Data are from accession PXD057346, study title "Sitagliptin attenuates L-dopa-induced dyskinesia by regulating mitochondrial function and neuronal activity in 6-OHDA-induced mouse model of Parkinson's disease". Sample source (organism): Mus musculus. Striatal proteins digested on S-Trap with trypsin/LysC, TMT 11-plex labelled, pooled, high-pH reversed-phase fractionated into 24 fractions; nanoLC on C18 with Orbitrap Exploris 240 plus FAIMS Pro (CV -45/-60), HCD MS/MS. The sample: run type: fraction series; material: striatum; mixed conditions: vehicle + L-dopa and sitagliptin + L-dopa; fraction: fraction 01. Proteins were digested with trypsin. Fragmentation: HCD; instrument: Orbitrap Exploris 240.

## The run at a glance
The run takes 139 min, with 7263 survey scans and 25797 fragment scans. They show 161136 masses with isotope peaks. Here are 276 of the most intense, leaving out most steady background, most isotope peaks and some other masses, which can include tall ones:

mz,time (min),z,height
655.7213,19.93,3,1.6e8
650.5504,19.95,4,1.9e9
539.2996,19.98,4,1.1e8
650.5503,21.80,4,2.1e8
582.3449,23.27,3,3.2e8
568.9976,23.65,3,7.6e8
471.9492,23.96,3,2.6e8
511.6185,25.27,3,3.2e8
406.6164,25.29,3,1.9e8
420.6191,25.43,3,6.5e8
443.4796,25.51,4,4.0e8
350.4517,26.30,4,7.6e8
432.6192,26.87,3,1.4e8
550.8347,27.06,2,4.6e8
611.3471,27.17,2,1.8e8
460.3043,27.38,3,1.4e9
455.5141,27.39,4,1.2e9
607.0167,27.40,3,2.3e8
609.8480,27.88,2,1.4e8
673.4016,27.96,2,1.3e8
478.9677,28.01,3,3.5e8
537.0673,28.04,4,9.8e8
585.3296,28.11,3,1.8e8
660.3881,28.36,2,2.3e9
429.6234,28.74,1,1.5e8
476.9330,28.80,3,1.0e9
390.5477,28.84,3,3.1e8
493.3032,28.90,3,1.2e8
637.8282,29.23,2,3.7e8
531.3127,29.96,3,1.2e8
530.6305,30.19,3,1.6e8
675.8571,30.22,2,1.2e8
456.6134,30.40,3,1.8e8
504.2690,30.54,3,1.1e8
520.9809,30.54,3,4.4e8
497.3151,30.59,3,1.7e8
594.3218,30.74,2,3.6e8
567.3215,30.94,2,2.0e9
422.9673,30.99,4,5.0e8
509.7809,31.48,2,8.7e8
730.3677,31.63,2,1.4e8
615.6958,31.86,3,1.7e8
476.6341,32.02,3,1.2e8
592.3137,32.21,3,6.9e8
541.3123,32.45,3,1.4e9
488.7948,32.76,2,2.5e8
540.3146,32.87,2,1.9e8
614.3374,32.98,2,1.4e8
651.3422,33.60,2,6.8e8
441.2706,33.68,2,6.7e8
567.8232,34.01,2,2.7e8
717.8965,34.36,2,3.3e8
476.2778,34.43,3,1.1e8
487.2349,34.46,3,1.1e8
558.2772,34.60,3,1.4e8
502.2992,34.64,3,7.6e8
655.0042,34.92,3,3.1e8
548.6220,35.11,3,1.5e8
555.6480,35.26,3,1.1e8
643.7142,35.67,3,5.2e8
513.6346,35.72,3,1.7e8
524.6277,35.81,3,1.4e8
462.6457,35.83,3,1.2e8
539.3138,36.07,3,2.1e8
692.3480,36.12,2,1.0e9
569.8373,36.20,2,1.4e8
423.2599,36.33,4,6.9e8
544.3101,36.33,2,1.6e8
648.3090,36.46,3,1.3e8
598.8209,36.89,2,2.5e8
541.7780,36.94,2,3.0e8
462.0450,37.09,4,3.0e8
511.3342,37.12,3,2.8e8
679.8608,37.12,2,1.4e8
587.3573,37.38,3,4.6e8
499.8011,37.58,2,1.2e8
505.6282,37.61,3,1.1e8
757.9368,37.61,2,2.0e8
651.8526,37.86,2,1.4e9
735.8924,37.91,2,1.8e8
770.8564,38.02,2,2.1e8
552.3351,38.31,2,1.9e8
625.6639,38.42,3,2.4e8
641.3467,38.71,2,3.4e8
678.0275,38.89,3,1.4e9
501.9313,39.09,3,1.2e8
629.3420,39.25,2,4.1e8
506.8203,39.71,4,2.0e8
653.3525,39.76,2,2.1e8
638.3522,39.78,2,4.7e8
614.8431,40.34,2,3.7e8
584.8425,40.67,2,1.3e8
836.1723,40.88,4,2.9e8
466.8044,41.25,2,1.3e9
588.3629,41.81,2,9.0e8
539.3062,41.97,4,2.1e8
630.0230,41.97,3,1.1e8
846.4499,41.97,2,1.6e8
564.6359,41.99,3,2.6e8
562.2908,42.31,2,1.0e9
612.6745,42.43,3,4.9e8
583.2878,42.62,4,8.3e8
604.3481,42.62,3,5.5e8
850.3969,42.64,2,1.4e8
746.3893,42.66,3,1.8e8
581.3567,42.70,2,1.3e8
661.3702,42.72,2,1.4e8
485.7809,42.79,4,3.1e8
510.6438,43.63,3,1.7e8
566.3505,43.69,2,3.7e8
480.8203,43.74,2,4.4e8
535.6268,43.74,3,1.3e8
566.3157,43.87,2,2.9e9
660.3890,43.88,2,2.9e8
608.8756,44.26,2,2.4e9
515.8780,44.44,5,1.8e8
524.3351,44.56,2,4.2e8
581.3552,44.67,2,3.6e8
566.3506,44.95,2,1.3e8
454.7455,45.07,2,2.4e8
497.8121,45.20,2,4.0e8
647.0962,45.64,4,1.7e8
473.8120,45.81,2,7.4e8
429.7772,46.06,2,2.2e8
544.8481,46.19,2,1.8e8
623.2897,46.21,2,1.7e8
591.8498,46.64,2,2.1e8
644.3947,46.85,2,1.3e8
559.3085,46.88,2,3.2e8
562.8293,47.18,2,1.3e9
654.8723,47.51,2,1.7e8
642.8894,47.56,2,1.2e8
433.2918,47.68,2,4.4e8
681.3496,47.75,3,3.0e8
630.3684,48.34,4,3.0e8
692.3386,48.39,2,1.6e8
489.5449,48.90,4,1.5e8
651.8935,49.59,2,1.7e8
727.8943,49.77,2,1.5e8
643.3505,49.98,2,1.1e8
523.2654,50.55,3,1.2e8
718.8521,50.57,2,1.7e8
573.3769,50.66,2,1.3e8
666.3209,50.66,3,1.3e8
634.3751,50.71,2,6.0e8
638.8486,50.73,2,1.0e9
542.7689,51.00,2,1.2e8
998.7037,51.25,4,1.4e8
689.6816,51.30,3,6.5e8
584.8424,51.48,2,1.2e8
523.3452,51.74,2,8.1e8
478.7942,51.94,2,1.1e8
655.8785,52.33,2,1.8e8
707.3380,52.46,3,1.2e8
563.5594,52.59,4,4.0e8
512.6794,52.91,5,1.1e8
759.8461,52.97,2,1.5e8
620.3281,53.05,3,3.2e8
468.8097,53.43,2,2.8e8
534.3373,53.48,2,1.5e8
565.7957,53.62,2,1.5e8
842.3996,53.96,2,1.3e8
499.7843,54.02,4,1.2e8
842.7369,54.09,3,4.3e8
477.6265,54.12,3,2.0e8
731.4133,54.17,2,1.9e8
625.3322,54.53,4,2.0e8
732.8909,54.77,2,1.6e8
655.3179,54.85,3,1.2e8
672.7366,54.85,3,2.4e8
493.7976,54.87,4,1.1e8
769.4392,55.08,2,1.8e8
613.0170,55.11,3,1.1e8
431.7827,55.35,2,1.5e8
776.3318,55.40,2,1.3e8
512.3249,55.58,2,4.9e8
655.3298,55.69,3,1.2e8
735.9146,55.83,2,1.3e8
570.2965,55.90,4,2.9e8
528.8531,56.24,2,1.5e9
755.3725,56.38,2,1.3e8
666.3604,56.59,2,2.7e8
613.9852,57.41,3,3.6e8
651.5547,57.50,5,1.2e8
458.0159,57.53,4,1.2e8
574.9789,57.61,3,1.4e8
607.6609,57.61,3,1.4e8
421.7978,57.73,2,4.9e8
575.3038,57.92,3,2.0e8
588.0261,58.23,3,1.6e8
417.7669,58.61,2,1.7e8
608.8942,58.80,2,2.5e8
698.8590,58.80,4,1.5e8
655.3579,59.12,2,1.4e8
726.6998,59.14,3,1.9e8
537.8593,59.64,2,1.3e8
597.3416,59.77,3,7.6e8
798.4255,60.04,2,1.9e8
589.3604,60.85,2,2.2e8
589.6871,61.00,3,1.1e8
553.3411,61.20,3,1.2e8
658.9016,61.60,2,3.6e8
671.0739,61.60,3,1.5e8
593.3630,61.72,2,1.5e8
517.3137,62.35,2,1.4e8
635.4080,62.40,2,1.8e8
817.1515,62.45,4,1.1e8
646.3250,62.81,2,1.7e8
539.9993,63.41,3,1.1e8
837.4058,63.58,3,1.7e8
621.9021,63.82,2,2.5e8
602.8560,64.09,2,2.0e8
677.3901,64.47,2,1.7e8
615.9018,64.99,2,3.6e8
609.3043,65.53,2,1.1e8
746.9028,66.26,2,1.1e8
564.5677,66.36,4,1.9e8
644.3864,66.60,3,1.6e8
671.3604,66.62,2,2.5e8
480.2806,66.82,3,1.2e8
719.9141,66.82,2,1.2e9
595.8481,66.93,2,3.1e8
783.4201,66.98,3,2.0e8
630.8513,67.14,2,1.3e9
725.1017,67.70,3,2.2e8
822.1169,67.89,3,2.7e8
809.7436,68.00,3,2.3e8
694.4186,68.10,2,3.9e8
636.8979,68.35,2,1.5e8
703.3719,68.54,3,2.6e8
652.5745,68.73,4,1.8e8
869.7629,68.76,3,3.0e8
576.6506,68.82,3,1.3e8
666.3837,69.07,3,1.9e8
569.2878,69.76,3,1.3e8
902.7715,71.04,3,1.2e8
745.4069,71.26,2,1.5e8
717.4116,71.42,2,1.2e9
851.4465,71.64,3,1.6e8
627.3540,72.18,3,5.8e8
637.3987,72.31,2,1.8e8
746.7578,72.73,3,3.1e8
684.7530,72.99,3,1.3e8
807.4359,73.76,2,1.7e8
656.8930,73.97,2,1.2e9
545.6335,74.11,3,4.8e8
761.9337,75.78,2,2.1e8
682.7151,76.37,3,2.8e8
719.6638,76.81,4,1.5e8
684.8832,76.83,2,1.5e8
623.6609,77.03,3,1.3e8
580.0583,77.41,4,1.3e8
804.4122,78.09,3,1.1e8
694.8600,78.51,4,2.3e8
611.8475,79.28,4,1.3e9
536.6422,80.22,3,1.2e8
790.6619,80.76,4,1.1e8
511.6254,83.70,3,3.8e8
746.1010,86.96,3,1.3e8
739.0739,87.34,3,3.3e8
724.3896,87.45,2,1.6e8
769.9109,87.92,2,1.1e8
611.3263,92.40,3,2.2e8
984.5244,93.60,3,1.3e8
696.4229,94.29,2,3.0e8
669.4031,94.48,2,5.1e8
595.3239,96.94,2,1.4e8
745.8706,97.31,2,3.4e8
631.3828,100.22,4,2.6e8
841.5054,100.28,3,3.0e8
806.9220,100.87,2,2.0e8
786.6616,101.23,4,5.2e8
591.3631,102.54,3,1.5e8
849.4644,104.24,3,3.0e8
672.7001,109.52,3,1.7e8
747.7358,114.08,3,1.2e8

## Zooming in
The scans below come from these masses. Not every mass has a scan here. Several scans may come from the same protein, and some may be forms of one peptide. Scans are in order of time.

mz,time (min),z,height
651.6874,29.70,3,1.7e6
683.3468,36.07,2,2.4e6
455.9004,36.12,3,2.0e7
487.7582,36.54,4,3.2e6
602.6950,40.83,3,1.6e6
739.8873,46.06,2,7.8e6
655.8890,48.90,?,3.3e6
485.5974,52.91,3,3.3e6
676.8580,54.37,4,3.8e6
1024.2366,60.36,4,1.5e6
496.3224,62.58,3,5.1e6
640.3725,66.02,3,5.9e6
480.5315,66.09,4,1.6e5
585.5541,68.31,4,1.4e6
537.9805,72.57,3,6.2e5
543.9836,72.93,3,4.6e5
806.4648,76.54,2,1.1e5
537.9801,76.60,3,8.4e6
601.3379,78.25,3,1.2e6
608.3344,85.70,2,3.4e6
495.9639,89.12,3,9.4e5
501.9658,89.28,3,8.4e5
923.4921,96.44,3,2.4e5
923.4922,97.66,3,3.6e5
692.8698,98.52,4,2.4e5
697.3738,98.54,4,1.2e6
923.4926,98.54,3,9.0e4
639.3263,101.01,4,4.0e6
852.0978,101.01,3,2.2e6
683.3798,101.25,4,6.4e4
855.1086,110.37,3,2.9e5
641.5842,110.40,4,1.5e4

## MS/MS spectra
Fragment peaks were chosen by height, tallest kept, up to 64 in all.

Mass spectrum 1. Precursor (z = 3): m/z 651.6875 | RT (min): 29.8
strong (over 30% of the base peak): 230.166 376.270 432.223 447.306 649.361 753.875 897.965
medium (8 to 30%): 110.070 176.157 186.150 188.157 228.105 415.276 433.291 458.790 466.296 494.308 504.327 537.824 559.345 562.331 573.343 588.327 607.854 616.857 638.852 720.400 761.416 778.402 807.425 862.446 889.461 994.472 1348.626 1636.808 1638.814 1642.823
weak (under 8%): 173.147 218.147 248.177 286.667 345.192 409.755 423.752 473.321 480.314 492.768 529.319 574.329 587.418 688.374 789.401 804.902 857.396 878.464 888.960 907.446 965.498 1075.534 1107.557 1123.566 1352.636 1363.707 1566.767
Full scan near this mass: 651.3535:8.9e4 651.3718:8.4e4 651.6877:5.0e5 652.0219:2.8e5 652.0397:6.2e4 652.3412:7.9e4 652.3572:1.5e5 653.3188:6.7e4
Possible sequences:
#1 (tmt)-SDGK(tmt)ISEQ(deam)SDAK(tmt)	0.99
Source protein: ATP synthase F(1) complex subunit alpha, mitochondrial (Atp5f1a, Q03265)
Peaks accounted for: 376.270 y1+ | 447.306 y2+ | 562.331 y3+ | 649.361 y4+ | 778.402 y5+ | 907.446 y6+ | 994.472 y7+ | 1107.557 y8+ | 761.416 y10++ | 432.223 b2+ | 423.752 b4++ | 588.327 b7++ | 753.875 b10++ | 789.401 b11++ | 230.166 whole tag

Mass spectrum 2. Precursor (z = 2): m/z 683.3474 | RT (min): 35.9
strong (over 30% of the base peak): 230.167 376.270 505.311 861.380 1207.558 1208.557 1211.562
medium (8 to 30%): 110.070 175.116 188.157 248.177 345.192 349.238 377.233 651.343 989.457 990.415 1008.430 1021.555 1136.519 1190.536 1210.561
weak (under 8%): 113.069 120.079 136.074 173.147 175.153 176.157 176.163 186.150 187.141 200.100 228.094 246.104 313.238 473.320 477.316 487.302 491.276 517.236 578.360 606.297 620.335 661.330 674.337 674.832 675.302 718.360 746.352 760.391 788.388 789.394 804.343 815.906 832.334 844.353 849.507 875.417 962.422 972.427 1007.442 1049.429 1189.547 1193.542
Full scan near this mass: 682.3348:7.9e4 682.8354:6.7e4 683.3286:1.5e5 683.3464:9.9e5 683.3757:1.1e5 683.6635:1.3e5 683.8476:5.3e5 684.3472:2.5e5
Possible sequences:
#1 (tmt)-FNDGT(-h2o)DEK(tmt)	0.85
Source protein: ATP synthase F(1) complex subunit alpha, mitochondrial (Atp5f1a, Q03265)
Peaks accounted for: 376.270 y1+ | 505.311 y2+ | 620.335 y3+ | 760.391 y5+ | 875.417 y6+ | 989.457 y7+ | 377.233 b1+ | 491.276 b2+ | 606.297 b3+ | 746.352 b5+ | 861.380 b6+ | 990.415 b7+ | 487.302 y2-H2O+ | 844.353 b6-NH3+ | 349.238 a1+ | 718.360 a5+ | 962.422 a7+ | 674.337 precursor-H2O++ | 674.832 precursor-NH3++ | 120.079 imm(F) | 230.167 whole tag

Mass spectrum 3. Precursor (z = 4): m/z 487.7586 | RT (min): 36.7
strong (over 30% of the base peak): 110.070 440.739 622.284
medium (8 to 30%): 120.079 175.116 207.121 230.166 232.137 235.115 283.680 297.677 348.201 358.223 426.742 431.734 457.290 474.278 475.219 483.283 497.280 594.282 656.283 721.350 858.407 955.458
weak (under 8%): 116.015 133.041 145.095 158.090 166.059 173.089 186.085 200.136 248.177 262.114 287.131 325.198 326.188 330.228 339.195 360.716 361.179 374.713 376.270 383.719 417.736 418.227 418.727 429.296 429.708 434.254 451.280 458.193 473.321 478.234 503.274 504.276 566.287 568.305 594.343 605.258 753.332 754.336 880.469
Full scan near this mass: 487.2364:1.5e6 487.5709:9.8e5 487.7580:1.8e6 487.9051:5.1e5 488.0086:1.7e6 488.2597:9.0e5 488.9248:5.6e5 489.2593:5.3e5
Possible sequences:
#1 (tmt)-QVHTANLPHVFNEGR	0.99
Source protein: OTU domain-containing protein 7A (Otud7a, Q8R554)
Peaks accounted for: 175.116 y1+ | 232.137 y2+ | 361.179 y3+ | 475.219 y4+ | 622.284 y5+ | 721.350 y6+ | 858.407 y7+ | 429.708 y7++ | 955.458 y8+ | 478.234 y8++ | 358.223 b1+ | 457.290 b2+ | 594.343 b3+ | 297.677 b3++ | 348.201 b4++ | 383.719 b5++ | 880.469 b6+ | 440.739 b6++ | 497.280 b7++ | 158.090 y1-NH3+ | 458.193 y4-NH3+ | 605.258 y5-NH3+ | 339.195 b4-H2O++ | 374.713 b5-H2O++ | 431.734 b6-H2O++ | 330.228 a1+ | 429.296 a2+ | 145.095 int TA-CO | 173.089 int TA | 186.085 int AN | 207.121 int PH-CO | 235.115 int PH | 262.114 int FN | 287.131 int TAN | 110.070 imm(H) | 120.079 imm(F) | 230.166 whole tag

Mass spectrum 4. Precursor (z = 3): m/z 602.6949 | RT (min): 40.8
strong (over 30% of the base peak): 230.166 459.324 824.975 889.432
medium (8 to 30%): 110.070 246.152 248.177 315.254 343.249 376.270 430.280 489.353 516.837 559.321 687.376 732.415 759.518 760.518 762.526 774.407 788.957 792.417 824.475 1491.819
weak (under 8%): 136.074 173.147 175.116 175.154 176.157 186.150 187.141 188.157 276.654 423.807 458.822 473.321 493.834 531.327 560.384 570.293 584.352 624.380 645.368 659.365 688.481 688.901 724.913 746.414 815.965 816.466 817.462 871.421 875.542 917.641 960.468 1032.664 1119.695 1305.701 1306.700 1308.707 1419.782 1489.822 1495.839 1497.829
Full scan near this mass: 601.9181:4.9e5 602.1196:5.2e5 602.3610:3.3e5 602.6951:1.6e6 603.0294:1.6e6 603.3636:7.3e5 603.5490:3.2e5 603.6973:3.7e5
Possible sequences:
#1 (tmt)-ISEQSDAK(tmt)LK(tmt)	0.99
Source protein: ATP synthase F(1) complex subunit alpha, mitochondrial (Atp5f1a, Q03265)
Peaks accounted for: 376.270 y1+ | 489.353 y2+ | 423.807 y3++ | 917.641 y4+ | 459.324 y4++ | 1032.664 y5+ | 516.837 y5++ | 1119.695 y6+ | 624.380 y7++ | 688.901 y8++ | 732.415 y9++ | 343.249 b1+ | 430.280 b2+ | 559.321 b3+ | 687.376 b4+ | 774.407 b5+ | 889.432 b6+ | 960.468 b7+ | 659.365 b8++ | 871.421 b6-H2O+ | 315.254 a1+ | 531.327 a3+ | 746.414 a5+ | 230.166 whole tag

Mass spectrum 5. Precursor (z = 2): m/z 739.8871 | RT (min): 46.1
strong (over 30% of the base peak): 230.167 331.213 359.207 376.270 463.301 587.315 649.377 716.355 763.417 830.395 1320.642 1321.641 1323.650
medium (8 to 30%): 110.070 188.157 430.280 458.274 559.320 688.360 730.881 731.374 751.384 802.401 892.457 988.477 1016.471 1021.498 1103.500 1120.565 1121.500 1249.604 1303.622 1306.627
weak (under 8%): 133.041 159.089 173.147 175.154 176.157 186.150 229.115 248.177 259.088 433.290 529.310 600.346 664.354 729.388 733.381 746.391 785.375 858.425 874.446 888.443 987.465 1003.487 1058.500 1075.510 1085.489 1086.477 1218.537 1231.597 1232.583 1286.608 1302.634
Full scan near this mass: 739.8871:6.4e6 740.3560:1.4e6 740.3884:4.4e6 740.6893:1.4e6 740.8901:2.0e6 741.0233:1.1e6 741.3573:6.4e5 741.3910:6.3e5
Possible sequences:
#1 (tmt)-EVEENWSK(tmt)	0.99
Source protein: E3 ubiquitin-protein ligase UBR4 (Ubr4, A2AN08)
Peaks accounted for: 376.270 y1+ | 463.301 y2+ | 649.377 y3+ | 763.417 y4+ | 892.457 y5+ | 1021.498 y6+ | 1120.565 y7+ | 359.207 b1+ | 458.274 b2+ | 587.315 b3+ | 716.355 b4+ | 830.395 b5+ | 1016.471 b6+ | 1103.500 b7+ | 746.391 y4-NH3+ | 874.446 y5-H2O+ | 1003.487 y6-H2O+ | 1085.489 b7-H2O+ | 1086.477 b7-NH3+ | 331.213 a1+ | 430.280 a2+ | 559.320 a3+ | 688.360 a4+ | 802.401 a5+ | 988.477 a6+ | 1075.510 a7+ | 730.881 precursor-H2O++ | 731.374 precursor-NH3++ | 229.115 int VE | 259.088 int EE | 159.089 imm(W) | 230.167 whole tag

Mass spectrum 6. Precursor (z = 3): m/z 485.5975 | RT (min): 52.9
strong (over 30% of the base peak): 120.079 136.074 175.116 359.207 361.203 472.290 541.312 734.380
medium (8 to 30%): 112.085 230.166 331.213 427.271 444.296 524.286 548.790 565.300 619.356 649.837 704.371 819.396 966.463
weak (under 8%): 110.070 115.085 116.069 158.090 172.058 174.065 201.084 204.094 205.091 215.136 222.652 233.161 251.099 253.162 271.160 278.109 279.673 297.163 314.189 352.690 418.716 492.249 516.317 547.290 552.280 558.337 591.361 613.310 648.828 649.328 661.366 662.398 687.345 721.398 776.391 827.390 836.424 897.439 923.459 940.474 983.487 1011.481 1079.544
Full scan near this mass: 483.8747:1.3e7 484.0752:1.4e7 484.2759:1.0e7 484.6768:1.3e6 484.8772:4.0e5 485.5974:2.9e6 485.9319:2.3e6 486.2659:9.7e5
Possible sequences:
#1 (tmt)-ELFDYNLRR	0.99
Source protein: E3 ubiquitin-protein ligase UBR4 (Ubr4, A2AN08)
Peaks accounted for: 175.116 y1+ | 444.296 y3+ | 222.652 y3++ | 558.337 y4+ | 279.673 y4++ | 721.398 y5+ | 361.203 y5++ | 836.424 y6+ | 418.716 y6++ | 983.487 y7+ | 492.249 y7++ | 548.790 y8++ | 359.207 b1+ | 472.290 b2+ | 619.356 b3+ | 734.380 b4+ | 897.439 b5+ | 1011.481 b6+ | 158.090 y1-NH3+ | 314.189 y2-NH3+ | 427.271 y3-NH3+ | 541.312 y4-NH3+ | 271.160 y4-NH3++ | 704.371 y5-NH3+ | 352.690 y5-NH3++ | 819.396 y6-NH3+ | 966.463 y7-NH3+ | 1079.544 y8-NH3+ | 331.213 a1+ | 591.361 a3+ | 278.109 int YN | 547.290 int YNLR | 112.085 imm(R-NH3) | 120.079 imm(F) | 136.074 imm(Y) | 230.166 whole tag

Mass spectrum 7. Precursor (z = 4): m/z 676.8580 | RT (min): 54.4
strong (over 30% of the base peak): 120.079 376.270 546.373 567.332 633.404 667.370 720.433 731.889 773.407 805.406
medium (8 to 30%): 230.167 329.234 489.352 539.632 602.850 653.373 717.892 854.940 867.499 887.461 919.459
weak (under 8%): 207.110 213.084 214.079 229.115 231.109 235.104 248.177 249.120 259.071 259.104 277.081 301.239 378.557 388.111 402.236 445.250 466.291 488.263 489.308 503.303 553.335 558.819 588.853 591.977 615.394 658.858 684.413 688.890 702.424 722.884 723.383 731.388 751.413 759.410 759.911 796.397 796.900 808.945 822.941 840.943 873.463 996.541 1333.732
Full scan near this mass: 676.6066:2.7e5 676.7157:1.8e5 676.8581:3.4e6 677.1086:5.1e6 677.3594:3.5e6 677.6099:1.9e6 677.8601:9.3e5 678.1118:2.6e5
Possible sequences:
#1 (tmt)-VHGLRNVQAEEM(ox)VEFSSGLK(tmt)	0.99
Source protein: ATP synthase F(1) complex subunit alpha, mitochondrial (Atp5f1a, Q03265)
Peaks accounted for: 376.270 y1+ | 489.352 y2+ | 546.373 y3+ | 633.404 y4+ | 720.433 y5+ | 867.499 y6+ | 996.541 y7+ | 329.234 b1+ | 466.291 b2+ | 503.303 b7++ | 567.332 b8++ | 378.557 b8+++ | 602.850 b9++ | 402.236 b9+++ | 1333.732 b10+ | 667.370 b10++ | 445.250 b10+++ | 731.889 b11++ | 488.263 b11+++ | 805.406 b12++ | 854.940 b13++ | 919.459 b14++ | 615.394 y4-H2O+ | 702.424 y5-H2O+ | 558.819 b8-NH3++ | 658.858 b10-NH3++ | 722.884 b11-H2O++ | 723.383 b11-NH3++ | 796.397 b12-H2O++ | 796.900 b12-NH3++ | 301.239 a1+ | 207.110 int FS-CO | 229.115 int VE | 235.104 int FS | 259.071 int EM(ox)-H2O | 277.081 int EM(ox) | 120.079 imm(F) | 230.167 whole tag

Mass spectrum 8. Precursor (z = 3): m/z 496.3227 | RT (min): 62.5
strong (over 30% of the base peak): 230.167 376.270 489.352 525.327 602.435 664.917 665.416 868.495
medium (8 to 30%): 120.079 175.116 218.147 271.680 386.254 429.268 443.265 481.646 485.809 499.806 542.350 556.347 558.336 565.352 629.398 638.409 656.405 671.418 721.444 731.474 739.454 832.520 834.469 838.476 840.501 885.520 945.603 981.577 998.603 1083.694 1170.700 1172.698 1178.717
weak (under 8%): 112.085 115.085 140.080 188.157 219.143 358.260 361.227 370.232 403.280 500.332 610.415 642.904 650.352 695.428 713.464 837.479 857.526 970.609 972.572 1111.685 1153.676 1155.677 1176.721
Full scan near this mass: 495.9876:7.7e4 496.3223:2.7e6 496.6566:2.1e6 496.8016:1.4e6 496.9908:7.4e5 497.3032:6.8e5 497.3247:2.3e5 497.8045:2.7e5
Possible sequences:
#1 (tmt)-GVRLTELLK(tmt)	0.99
Source protein: ATP synthase F(1) complex subunit alpha, mitochondrial (Atp5f1a, Q03265)
Peaks accounted for: 376.270 y1+ | 489.352 y2+ | 602.435 y3+ | 731.474 y4+ | 832.520 y5+ | 945.603 y6+ | 386.254 b2+ | 271.680 b3++ | 885.520 b6+ | 443.265 b6++ | 998.603 b7+ | 499.806 b7++ | 1111.685 b8+ | 556.347 b8++ | 713.464 y4-H2O+ | 1083.694 y7-H2O+ | 542.350 y7-H2O++ | 525.327 b3-NH3+ | 638.409 b4-NH3+ | 739.454 b5-NH3+ | 370.232 b5-NH3++ | 868.495 b6-NH3+ | 981.577 b7-NH3+ | 358.260 a2+ | 857.526 a6+ | 970.609 a7+ | 112.085 imm(R-NH3) | 230.167 whole tag

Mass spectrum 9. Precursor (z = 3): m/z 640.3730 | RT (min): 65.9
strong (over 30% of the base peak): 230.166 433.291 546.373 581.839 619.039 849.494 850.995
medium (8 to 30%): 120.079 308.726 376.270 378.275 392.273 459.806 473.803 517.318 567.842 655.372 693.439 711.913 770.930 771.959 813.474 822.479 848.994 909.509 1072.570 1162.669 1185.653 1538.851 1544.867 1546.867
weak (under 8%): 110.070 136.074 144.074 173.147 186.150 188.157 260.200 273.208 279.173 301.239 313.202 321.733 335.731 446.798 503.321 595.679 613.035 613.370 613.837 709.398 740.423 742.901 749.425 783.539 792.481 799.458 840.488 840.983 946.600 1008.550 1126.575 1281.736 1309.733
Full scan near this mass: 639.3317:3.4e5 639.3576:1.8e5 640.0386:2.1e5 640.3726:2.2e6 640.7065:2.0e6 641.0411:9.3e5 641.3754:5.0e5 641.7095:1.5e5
Possible sequences:
#1 (tmt)-M(ox)K(tmt)LYSEFLGK(tmt)	0.99
Source protein: Glutathione S-transferase Mu 1 (Gstm1, P10649) (or a close relative)
Peaks accounted for: 376.270 y1+ | 433.291 y2+ | 546.373 y3+ | 693.439 y4+ | 822.479 y5+ | 909.509 y6+ | 1072.570 y7+ | 1185.653 y8+ | 771.959 y9++ | 613.837 b6++ | 783.539 b3-CH4SO+ | 946.600 b4-CH4SO+ | 1162.669 b6-CH4SO+ | 1309.733 b7-CH4SO+ | 619.039 precursor-CH4SO+++ | 120.079 imm(F) | 136.074 imm(Y) | 230.166 whole tag

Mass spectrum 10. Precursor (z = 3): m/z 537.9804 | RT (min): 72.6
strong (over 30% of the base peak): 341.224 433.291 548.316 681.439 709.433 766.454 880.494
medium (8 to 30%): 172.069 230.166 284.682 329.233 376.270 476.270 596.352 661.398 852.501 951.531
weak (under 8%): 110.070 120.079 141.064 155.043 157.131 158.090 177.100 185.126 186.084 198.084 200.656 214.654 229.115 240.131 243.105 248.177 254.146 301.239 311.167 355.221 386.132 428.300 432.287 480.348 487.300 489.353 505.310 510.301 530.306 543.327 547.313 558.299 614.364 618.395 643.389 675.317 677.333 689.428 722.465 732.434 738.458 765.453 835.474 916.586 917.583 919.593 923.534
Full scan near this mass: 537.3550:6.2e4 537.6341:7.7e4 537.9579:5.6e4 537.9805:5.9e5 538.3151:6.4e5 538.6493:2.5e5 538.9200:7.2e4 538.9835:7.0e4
Possible sequences: no peptide assigned

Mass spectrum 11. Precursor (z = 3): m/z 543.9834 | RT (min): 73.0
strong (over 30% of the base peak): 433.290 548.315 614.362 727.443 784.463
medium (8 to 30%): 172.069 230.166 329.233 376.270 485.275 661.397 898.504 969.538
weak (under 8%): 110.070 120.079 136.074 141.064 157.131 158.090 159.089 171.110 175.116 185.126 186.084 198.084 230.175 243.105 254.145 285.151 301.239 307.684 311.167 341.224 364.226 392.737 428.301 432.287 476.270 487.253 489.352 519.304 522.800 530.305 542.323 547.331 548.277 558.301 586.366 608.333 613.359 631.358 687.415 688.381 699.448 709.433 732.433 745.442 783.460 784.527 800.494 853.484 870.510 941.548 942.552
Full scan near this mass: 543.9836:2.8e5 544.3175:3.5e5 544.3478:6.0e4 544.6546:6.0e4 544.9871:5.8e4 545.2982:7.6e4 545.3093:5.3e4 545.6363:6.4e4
Possible sequences:
#1 (tmt)-VVDALGNAIDGK(tmt)	0.99
Source protein: ATP synthase F(1) complex subunit alpha, mitochondrial (Atp5f1a, Q03265)
Peaks accounted for: 376.270 y1+ | 433.290 y2+ | 548.315 y3+ | 661.397 y4+ | 732.433 y5+ | 329.233 b1+ | 428.301 b2+ | 614.362 b4+ | 727.443 b5+ | 784.463 b6+ | 898.504 b7+ | 969.538 b8+ | 530.305 y3-H2O+ | 709.433 b5-H2O+ | 301.239 a1+ | 586.366 a4+ | 699.448 a5+ | 870.510 a7+ | 941.548 a8+ | 157.131 int AL-CO | 158.090 int NA-CO | 171.110 int LG | 172.069 int GN | 185.126 int AL | 186.084 int NA | 243.105 int GNA | 285.151 int LGN | 230.166 whole tag | 942.552 a8+ isotope

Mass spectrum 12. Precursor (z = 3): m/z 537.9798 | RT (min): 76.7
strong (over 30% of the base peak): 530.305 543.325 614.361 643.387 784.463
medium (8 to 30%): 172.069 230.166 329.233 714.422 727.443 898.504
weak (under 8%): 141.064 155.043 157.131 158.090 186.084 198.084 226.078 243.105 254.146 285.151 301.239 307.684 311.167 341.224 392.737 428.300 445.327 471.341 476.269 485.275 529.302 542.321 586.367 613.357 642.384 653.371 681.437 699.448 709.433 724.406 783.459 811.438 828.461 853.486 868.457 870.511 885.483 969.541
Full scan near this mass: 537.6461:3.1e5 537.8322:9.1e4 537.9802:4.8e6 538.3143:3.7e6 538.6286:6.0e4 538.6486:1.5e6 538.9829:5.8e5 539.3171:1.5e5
Relative to scan 11, this peptide measures about 18.01 Da lighter. Recurring here: that scan's b1+, b2+, b4+, b5+, b6+, b7+ and b8+. Moved by the same mass: that scan's y3+ to 530.305, y4+ to 643.387, y5+ to 714.422.
Possible sequences:
#1 (tmt)-VVDALGNAID(-h2o)GK(tmt)	0.90
Source protein: ATP synthase F(1) complex subunit alpha, mitochondrial (Atp5f1a, Q03265)
Peaks accounted for: 530.305 y3+ | 643.387 y4+ | 714.422 y5+ | 828.461 y6+ | 885.483 y7+ | 329.233 b1+ | 428.300 b2+ | 543.325 b3+ | 614.361 b4+ | 727.443 b5+ | 784.463 b6+ | 898.504 b7+ | 969.541 b8+ | 811.438 y6-NH3+ | 868.457 y7-NH3+ | 709.433 b5-H2O+ | 301.239 a1+ | 586.367 a4+ | 699.448 a5+ | 870.511 a7+ | 155.043 int D(-h2o)G | 158.090 int NA-CO | 172.069 int GN | 186.084 int NA | 243.105 int GNA | 285.151 int LGN | 230.166 whole tag

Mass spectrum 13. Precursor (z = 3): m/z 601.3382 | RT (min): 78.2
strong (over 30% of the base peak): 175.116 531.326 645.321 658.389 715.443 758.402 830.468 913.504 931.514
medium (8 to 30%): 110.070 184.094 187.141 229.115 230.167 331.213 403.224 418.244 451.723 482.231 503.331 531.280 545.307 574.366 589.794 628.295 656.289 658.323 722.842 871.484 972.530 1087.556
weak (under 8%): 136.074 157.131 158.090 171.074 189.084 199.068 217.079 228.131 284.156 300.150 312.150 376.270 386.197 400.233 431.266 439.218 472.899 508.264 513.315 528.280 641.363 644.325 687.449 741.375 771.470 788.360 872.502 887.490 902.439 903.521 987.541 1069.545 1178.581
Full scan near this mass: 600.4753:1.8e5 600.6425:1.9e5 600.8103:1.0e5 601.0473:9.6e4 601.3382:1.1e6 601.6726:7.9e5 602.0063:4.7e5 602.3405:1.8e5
Possible sequences:
#1 (tmt)-TSIAIDTIINQK(succ)R	0.90
Source protein: ATP synthase F(1) complex subunit alpha, mitochondrial (Atp5f1a, Q03265)
Peaks accounted for: 175.116 y1+ | 403.224 y2+ | 531.280 y3+ | 645.321 y4+ | 758.402 y5+ | 871.484 y6+ | 972.530 y7+ | 1087.556 y8+ | 331.213 b1+ | 418.244 b2+ | 531.326 b3+ | 715.443 b5+ | 830.468 b6+ | 931.514 b7+ | 158.090 y1-NH3+ | 386.197 y2-NH3+ | 628.295 y4-NH3+ | 741.375 y5-NH3+ | 1069.545 y8-H2O+ | 400.233 b2-H2O+ | 513.315 b3-H2O+ | 913.504 b7-H2O+ | 503.331 a3+ | 687.449 a5+ | 903.521 a7+ | 189.084 int DT-CO | 199.068 int DT-H2O | 217.079 int DT | 228.131 int IN | 229.115 int ID | 300.150 int AID | 230.167 whole tag

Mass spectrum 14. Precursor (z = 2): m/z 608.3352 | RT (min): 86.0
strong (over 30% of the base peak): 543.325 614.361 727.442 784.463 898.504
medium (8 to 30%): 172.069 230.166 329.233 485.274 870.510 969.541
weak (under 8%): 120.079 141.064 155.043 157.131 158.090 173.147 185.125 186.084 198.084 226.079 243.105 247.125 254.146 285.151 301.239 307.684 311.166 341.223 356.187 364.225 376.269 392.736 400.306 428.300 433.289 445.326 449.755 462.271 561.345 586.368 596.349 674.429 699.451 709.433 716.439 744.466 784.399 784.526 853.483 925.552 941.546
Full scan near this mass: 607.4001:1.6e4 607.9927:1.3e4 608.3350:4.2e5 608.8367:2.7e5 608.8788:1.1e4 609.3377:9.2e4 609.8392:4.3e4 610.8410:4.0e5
Compared with scan 11, the neutral mass is about 414.27 Da lighter. Shared peaks include scan 11's b1+, b2+, b4+, b5+, b6+, b7+ and b8+. Moved by the same mass: that scan's y4+ to 247.125 (y2+ here).
Possible sequences:
#1 (tmt)-VVDALGNAID	0.99
Source protein: ATP synthase F(1) complex subunit alpha, mitochondrial (Atp5f1a, Q03265)
Peaks accounted for: 247.125 y2+ | 329.233 b1+ | 428.300 b2+ | 543.325 b3+ | 614.361 b4+ | 727.442 b5+ | 784.463 b6+ | 898.504 b7+ | 969.541 b8+ | 596.349 b4-H2O+ | 709.433 b5-H2O+ | 301.239 a1+ | 400.306 a2+ | 586.368 a4+ | 699.451 a5+ | 870.510 a7+ | 941.546 a8+ | 157.131 int AL-CO | 158.090 int NA-CO | 172.069 int GN | 185.125 int AL | 186.084 int NA | 243.105 int GNA | 285.151 int LGN | 356.187 int ALGN | 230.166 whole tag

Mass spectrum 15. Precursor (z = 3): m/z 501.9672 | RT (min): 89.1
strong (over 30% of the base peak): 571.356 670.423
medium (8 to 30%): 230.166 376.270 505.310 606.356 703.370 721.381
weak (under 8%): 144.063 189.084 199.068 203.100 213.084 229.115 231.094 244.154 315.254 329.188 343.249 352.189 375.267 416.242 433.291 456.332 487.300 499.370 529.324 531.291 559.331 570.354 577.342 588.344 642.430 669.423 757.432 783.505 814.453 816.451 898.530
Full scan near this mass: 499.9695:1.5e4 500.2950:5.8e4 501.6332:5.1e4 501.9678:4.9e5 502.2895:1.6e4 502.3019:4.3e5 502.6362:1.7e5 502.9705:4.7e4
Possible sequences:
#1 (tmt)-LLDVLDTEK(tmt)	0.99
Source protein: Coiled-coil domain-containing protein 91 (Ccdc91, Q9D8L5)
Peaks accounted for: 376.270 y1+ | 505.310 y2+ | 606.356 y3+ | 721.381 y4+ | 343.249 b1+ | 456.332 b2+ | 571.356 b3+ | 670.423 b4+ | 783.505 b5+ | 898.530 b6+ | 487.300 y2-H2O+ | 244.154 y2-H2O++ | 588.344 y3-H2O+ | 703.370 y4-H2O+ | 352.189 y4-H2O++ | 816.451 y5-H2O+ | 315.254 a1+ | 642.430 a4+ | 203.100 int TE-CO | 213.084 int TE-H2O | 229.115 int LD | 231.094 int TE | 230.166 whole tag

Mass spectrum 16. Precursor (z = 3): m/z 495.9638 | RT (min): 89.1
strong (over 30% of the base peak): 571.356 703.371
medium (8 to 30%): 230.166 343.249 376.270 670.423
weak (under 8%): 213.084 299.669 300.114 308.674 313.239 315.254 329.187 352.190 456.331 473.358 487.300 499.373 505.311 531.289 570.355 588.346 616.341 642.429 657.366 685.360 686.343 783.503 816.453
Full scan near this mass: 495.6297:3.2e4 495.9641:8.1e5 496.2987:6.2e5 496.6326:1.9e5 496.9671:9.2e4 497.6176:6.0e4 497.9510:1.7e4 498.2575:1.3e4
Against scan 15, this peptide measures about 18.01 Da lighter. Shared peaks include that scan's b1+, b2+, b3+, b4+, b5+, y1+ and y2+. Moved by the same mass: that scan's y3+ to 588.346, y4+ to 703.371.
Possible sequences:
#1 (tmt)-LLDVLDT(-h2o)EK(tmt)	0.70
#2 (tmt)-LLDVLD(-h2o)TEK(tmt)	0.20
Too few site-determining ions to place the modification firmly.
Source protein: Coiled-coil domain-containing protein 91 (Ccdc91, Q9D8L5)
Fragments explained for the leading candidate: 376.270 y1+ | 505.311 y2+ | 588.346 y3+ | 703.371 y4+ | 352.190 y4++ | 816.453 y5+ | 343.249 b1+ | 456.331 b2+ | 571.356 b3+ | 670.423 b4+ | 783.503 b5+ | 487.300 y2-H2O+ | 685.360 y4-H2O+ | 686.343 y4-NH3+ | 315.254 a1+ | 642.429 a4+ | 213.084 int T(-h2o)E | 230.166 whole tag

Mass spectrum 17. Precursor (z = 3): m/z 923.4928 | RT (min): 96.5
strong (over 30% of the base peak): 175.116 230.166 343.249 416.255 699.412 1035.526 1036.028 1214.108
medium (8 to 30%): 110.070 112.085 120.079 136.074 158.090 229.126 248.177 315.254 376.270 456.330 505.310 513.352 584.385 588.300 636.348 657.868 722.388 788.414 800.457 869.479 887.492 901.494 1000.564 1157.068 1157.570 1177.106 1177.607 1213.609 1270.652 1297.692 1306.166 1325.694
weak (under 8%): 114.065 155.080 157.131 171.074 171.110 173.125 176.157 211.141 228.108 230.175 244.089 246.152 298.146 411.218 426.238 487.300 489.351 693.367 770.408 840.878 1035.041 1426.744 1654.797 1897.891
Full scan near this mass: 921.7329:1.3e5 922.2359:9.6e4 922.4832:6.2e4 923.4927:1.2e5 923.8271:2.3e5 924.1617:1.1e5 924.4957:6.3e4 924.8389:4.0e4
Possible sequences: no reliable match

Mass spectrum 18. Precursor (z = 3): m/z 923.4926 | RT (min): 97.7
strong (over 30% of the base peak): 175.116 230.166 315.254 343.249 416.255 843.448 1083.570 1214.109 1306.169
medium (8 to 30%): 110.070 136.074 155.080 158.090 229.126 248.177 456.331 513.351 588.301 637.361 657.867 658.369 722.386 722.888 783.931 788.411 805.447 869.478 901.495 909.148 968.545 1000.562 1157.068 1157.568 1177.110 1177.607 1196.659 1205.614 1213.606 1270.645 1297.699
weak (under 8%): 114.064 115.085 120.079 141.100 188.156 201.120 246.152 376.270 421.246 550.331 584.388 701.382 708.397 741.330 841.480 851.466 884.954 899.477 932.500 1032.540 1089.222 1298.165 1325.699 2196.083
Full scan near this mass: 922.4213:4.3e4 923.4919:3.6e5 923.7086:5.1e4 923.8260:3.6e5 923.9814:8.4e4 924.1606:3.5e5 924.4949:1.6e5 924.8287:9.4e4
Possible sequences:
#1 (tmt)-ILGADTS(-h2o)VDLEETGRVLSIGDGIAR	0.35
#2 (tmt)-ILGADT(-h2o)SVDLEETGRVLSIGDGIAR	0.35
#3 (tmt)-ILGAD(-h2o)TSVDLEETGRVLSIGDGIAR	0.20
Too few site-determining ions to place the modification firmly.
Source protein: ATP synthase F(1) complex subunit alpha, mitochondrial (Atp5f1a, Q03265)
Fragments explained for the leading candidate: 175.116 y1+ | 246.152 y2+ | 416.255 y4+ | 588.301 y6+ | 701.382 y7+ | 788.411 y8+ | 901.495 y9+ | 1000.562 y10+ | 657.867 y13++ | 722.386 y14++ | 843.448 y16++ | 1157.068 y23++ | 1213.606 y24++ | 343.249 b1+ | 456.331 b2+ | 513.351 b3+ | 584.388 b4+ | 869.478 b7+ | 968.545 b8+ | 1083.570 b9+ | 1196.659 b10+ | 1325.699 b11+ | 884.954 b15++ | 1177.110 b21++ | 1205.614 b22++ | 158.090 y1-NH3+ | 229.126 y2-NH3+ | 851.466 b7-H2O+ | 315.254 a1+ | 841.480 a7+ | 1297.699 a11+ | 201.120 int LS | 230.166 whole tag | 658.369 y13++ isotope | 722.888 y14++ isotope | 1157.568 y23++ isotope | 1177.607 b21++ isotope

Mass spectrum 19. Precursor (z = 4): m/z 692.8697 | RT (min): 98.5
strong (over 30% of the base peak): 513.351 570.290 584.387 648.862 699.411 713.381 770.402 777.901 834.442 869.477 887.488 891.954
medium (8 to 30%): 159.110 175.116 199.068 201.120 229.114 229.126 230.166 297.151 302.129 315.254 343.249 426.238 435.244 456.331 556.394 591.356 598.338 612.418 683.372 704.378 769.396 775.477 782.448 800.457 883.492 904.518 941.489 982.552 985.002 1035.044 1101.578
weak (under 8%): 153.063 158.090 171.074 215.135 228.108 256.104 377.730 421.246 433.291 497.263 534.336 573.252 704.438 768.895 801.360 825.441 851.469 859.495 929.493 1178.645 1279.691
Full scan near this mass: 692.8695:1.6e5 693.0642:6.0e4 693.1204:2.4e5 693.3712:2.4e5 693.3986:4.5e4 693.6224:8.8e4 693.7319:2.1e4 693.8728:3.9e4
Possible sequences:
#1 (tmt)-ILGADTSVDLEETGRVLSIGD(-h2o)GIAR	0.85
Source protein: ATP synthase F(1) complex subunit alpha, mitochondrial (Atp5f1a, Q03265)
Peaks accounted for: 175.116 y1+ | 570.290 y6+ | 683.372 y7+ | 770.402 y8+ | 883.492 y9+ | 982.552 y10+ | 598.338 y12++ | 648.862 y13++ | 713.381 y14++ | 777.901 y15++ | 834.442 y16++ | 891.954 y17++ | 941.489 y18++ | 985.002 y19++ | 343.249 b1+ | 456.331 b2+ | 513.351 b3+ | 584.387 b4+ | 699.411 b5+ | 800.457 b6+ | 887.488 b7+ | 1101.578 b9+ | 158.090 y1-NH3+ | 229.126 y2-NH3+ | 1178.645 y12-NH3+ | 1279.691 y13-NH3+ | 704.378 y14-H2O++ | 768.895 y15-H2O++ | 769.396 y15-NH3++ | 825.441 y16-H2O++ | 782.448 b6-H2O+ | 869.477 b7-H2O+ | 315.254 a1+ | 556.394 a4+ | 859.495 a7+ | 201.120 int LS | 229.114 int DL | 302.129 int SVD | 230.166 whole tag

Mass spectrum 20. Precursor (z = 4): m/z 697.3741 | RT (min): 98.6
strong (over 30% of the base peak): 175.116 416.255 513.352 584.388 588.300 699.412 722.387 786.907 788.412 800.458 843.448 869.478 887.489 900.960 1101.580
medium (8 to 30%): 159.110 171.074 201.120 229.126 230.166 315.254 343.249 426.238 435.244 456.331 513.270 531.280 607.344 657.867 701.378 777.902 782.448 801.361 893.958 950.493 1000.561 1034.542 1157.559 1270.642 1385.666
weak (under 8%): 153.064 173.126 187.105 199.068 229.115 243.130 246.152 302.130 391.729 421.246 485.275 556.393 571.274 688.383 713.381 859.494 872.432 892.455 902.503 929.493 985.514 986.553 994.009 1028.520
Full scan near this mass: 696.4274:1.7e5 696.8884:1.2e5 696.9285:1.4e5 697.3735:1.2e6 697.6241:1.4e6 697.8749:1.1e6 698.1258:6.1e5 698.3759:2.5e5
Against scan 19, this peptide measures about 18.02 Da heavier. The peaks in common include that scan's b2+, b3+, b4+, b5+, b6+, b7+, b9+ and y1+. Moved by the same mass, divided by the ion's charge: that scan's y6+ to 588.300, y7+ to 701.378, y8+ to 788.412, y10+ to 1000.561, y12++ to 607.344.
Possible sequences:
#1 (tmt)-ILGADTSVDLEETGRVLSIGDGIAR	0.99
Source protein: ATP synthase F(1) complex subunit alpha, mitochondrial (Atp5f1a, Q03265)
Peaks accounted for: 175.116 y1+ | 246.152 y2+ | 416.255 y4+ | 531.280 y5+ | 588.300 y6+ | 701.378 y7+ | 788.412 y8+ | 1000.561 y10+ | 607.344 y12++ | 657.867 y13++ | 722.387 y14++ | 786.907 y15++ | 843.448 y16++ | 900.960 y17++ | 950.493 y18++ | 994.009 y19++ | 343.249 b1+ | 456.331 b2+ | 513.352 b3+ | 584.388 b4+ | 699.412 b5+ | 800.458 b6+ | 887.489 b7+ | 986.553 b8+ | 1101.580 b9+ | 893.958 b15++ | 229.126 y2-NH3+ | 513.270 y5-H2O+ | 571.274 y6-NH3+ | 713.381 y14-H2O++ | 777.902 y15-H2O++ | 892.455 y17-NH3++ | 1157.559 y23-NH3++ | 782.448 b6-H2O+ | 869.478 b7-H2O+ | 1034.542 b18-H2O++ | 315.254 a1+ | 556.393 a4+ | 859.494 a7+ | 929.493 precursor+++ | 159.110 int SV-CO | 173.126 int LS-CO | 187.105 int SV | 201.120 int LS | 229.115 int DL | 243.130 int LE | 302.130 int SVD | 230.166 whole tag

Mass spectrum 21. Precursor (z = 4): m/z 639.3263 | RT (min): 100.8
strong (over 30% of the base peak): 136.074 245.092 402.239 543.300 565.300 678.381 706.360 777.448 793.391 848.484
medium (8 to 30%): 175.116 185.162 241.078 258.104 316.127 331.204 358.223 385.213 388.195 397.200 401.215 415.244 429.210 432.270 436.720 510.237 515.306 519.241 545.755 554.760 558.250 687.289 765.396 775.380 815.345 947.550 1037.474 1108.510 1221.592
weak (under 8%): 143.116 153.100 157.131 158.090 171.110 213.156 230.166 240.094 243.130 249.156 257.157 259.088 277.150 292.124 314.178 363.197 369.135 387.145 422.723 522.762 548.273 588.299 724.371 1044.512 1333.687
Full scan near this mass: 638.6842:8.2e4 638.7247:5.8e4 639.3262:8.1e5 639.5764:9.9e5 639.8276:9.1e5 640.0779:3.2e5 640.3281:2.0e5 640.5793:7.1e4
Possible sequences:
#1 (tmt)-QGQYSPM(ox)AIEEQVAVIYAGVR	0.99
Source protein: ATP synthase F(1) complex subunit alpha, mitochondrial (Atp5f1a, Q03265)
Peaks accounted for: 175.116 y1+ | 331.204 y3+ | 402.239 y4+ | 565.300 y5+ | 678.381 y6+ | 777.448 y7+ | 848.484 y8+ | 947.550 y9+ | 1333.687 y12+ | 358.223 b1+ | 415.244 b2+ | 543.300 b3+ | 706.360 b4+ | 793.391 b5+ | 1037.474 b7+ | 1108.510 b8+ | 1221.592 b9+ | 158.090 y1-NH3+ | 257.157 y2-NH3+ | 314.178 y3-NH3+ | 385.213 y4-NH3+ | 548.273 y5-NH3+ | 775.380 b5-H2O+ | 1044.512 b8-CH4SO+ | 515.306 a3+ | 765.396 a5+ | 143.116 int VA-CO | 171.110 int VA | 185.162 int VI-CO | 213.156 int VI | 240.094 int EQ-H2O | 241.078 int EE-H2O | 243.130 int IE | 245.092 int PM(ox) | 249.156 int IY-CO | 258.104 int EQ | 259.088 int EE | 277.150 int IY | 292.124 int QY | 316.127 int PM(ox)A | 369.135 int EEQ-H2O | 387.145 int EEQ | 429.210 int PM(ox)AI | 558.250 int PM(ox)AIE | 687.289 int PM(ox)AIEE | 136.074 imm(Y) | 230.166 whole tag

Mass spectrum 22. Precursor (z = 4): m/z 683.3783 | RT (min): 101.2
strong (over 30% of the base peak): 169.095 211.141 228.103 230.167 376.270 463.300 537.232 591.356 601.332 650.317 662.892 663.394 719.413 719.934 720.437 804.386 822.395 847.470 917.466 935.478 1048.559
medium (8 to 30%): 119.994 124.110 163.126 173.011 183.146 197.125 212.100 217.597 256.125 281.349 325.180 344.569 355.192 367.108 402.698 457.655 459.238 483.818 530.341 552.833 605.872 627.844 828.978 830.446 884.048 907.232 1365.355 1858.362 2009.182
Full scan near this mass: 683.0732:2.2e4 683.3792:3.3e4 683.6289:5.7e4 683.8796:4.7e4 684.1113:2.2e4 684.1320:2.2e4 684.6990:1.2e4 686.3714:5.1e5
Possible sequences:
#1 HAAQELATLLLSLPAPASVQQQSK(tmt)	0.90
Source protein: E3 ubiquitin-protein ligase UBR4 (Ubr4, A2AN08)
Peaks accounted for: 376.270 y1+ | 463.300 y2+ | 591.356 y3+ | 719.413 y4+ | 847.470 y5+ | 601.332 y9++ | 537.232 b5+ | 650.317 b6+ | 822.395 b8+ | 935.478 b9+ | 1048.559 b10+ | 830.446 y5-NH3+ | 627.844 y10-H2O++ | 804.386 b8-H2O+ | 402.698 b8-H2O++ | 917.466 b9-H2O+ | 459.238 b9-H2O++ | 169.095 int PA | 183.146 int LP-CO | 211.141 int LP | 256.125 int PAS | 355.192 int PASV | 230.167 whole tag

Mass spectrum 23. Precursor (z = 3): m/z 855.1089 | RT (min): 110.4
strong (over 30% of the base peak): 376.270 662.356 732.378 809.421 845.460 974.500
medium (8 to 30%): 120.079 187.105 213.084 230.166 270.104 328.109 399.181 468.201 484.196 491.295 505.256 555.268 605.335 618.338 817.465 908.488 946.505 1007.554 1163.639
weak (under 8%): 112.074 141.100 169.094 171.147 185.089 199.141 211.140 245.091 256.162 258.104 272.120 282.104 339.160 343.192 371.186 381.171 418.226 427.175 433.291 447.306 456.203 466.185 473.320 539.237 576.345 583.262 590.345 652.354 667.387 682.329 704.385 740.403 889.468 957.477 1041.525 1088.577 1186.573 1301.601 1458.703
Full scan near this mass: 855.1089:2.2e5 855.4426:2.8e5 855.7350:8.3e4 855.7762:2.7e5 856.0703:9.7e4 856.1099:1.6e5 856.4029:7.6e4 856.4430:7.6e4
Possible sequences:
#1 (tmt)-GMSLNLEPDN(deam)VGVVVFGNDK(tmt)	0.99
Source protein: ATP synthase F(1) complex subunit alpha, mitochondrial (Atp5f1a, Q03265)
Peaks accounted for: 376.270 y1+ | 491.295 y2+ | 605.335 y3+ | 662.356 y4+ | 809.421 y5+ | 908.488 y6+ | 1007.554 y7+ | 1163.639 y9+ | 418.226 b2+ | 505.256 b3+ | 618.338 b4+ | 732.378 b5+ | 845.460 b6+ | 974.500 b7+ | 1186.573 b9+ | 1301.601 b10+ | 957.477 b7-NH3+ | 590.345 a4+ | 704.385 a5+ | 817.465 a6+ | 946.505 a7+ | 171.147 int VV-CO | 185.089 int PD-CO | 199.141 int VV | 213.084 int PD | 256.162 int VGV | 272.120 int N(deam)VG | 328.109 int PDN(deam) | 371.186 int N(deam)VGV | 427.175 int PDN(deam)V | 484.196 int PDN(deam)VG | 583.262 int PDN(deam)VGV | 120.079 imm(F) | 230.166 whole tag

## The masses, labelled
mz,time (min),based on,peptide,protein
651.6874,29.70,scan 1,(tmt)-SDGK(tmt)ISEQ(deam)SDAK(tmt),Atp5f1a
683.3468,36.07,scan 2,(tmt)-FNDGT(-h2o)DEK(tmt),Atp5f1a
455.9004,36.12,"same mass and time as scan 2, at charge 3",(tmt)-FNDGT(-h2o)DEK(tmt),Atp5f1a
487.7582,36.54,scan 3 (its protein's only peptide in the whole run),(tmt)-QVHTANLPHVFNEGR,Otud7a (rests on one peptide)
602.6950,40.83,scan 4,(tmt)-ISEQSDAK(tmt)LK(tmt),Atp5f1a
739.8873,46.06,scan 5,(tmt)-EVEENWSK(tmt),Ubr4
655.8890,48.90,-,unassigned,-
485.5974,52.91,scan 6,(tmt)-ELFDYNLRR,Ubr4
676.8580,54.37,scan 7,(tmt)-VHGLRNVQAEEM(ox)VEFSSGLK(tmt),Atp5f1a
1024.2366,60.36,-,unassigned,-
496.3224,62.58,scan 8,(tmt)-GVRLTELLK(tmt),Atp5f1a
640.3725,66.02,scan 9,(tmt)-M(ox)K(tmt)LYSEFLGK(tmt),Gstm1 (or a close relative)
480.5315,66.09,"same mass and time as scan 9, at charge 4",(tmt)-M(ox)K(tmt)LYSEFLGK(tmt),Gstm1 (or a close relative)
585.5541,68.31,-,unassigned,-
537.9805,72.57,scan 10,unassigned,-
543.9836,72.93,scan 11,(tmt)-VVDALGNAIDGK(tmt),Atp5f1a
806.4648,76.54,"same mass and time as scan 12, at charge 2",(tmt)-VVDALGNAID(-h2o)GK(tmt),Atp5f1a
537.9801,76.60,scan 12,(tmt)-VVDALGNAID(-h2o)GK(tmt),Atp5f1a
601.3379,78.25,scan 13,(tmt)-TSIAIDTIINQK(succ)R,Atp5f1a
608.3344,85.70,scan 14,(tmt)-VVDALGNAID,Atp5f1a
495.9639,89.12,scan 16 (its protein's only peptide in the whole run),(tmt)-LLDVLDT(-h2o)EK(tmt) (site uncertain),Ccdc91 (rests on one peptide)
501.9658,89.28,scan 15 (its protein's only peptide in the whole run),(tmt)-LLDVLDTEK(tmt),Ccdc91 (rests on one peptide)
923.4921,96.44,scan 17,unassigned,-
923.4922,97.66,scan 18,(tmt)-ILGADTS(-h2o)VDLEETGRVLSIGDGIAR (site uncertain),Atp5f1a
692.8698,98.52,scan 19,(tmt)-ILGADTSVDLEETGRVLSIGD(-h2o)GIAR,Atp5f1a
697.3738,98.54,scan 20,(tmt)-ILGADTSVDLEETGRVLSIGDGIAR,Atp5f1a
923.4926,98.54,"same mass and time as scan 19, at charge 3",(tmt)-ILGADTSVDLEETGRVLSIGD(-h2o)GIAR,Atp5f1a
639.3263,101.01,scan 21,(tmt)-QGQYSPM(ox)AIEEQVAVIYAGVR,Atp5f1a
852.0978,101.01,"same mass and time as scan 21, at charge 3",(tmt)-QGQYSPM(ox)AIEEQVAVIYAGVR,Atp5f1a
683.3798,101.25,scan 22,HAAQELATLLLSLPAPASVQQQSK(tmt),Ubr4
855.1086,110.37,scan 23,(tmt)-GMSLNLEPDN(deam)VGVVVFGNDK(tmt),Atp5f1a
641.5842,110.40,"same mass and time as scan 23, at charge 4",(tmt)-GMSLNLEPDN(deam)VGVVVFGNDK(tmt),Atp5f1a

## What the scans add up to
- Scans 1, 2, 4, 7, 8, 11, 12, 13, 14, 18, 19, 20, 21 and 23: 11 peptides of ATP synthase F(1) complex subunit alpha, mitochondrial (Atp5f1a, Q03265). These scans cover residues 59-123, 150-161, 219-239, 464-493 and 528-541 of its 553 residues.
- Scans 5, 6 and 22: 3 peptides of E3 ubiquitin-protein ligase UBR4 (Ubr4, A2AN08). These scans cover residues 913-920, 2501-2524 and 3905-3913 of its 5180 residues.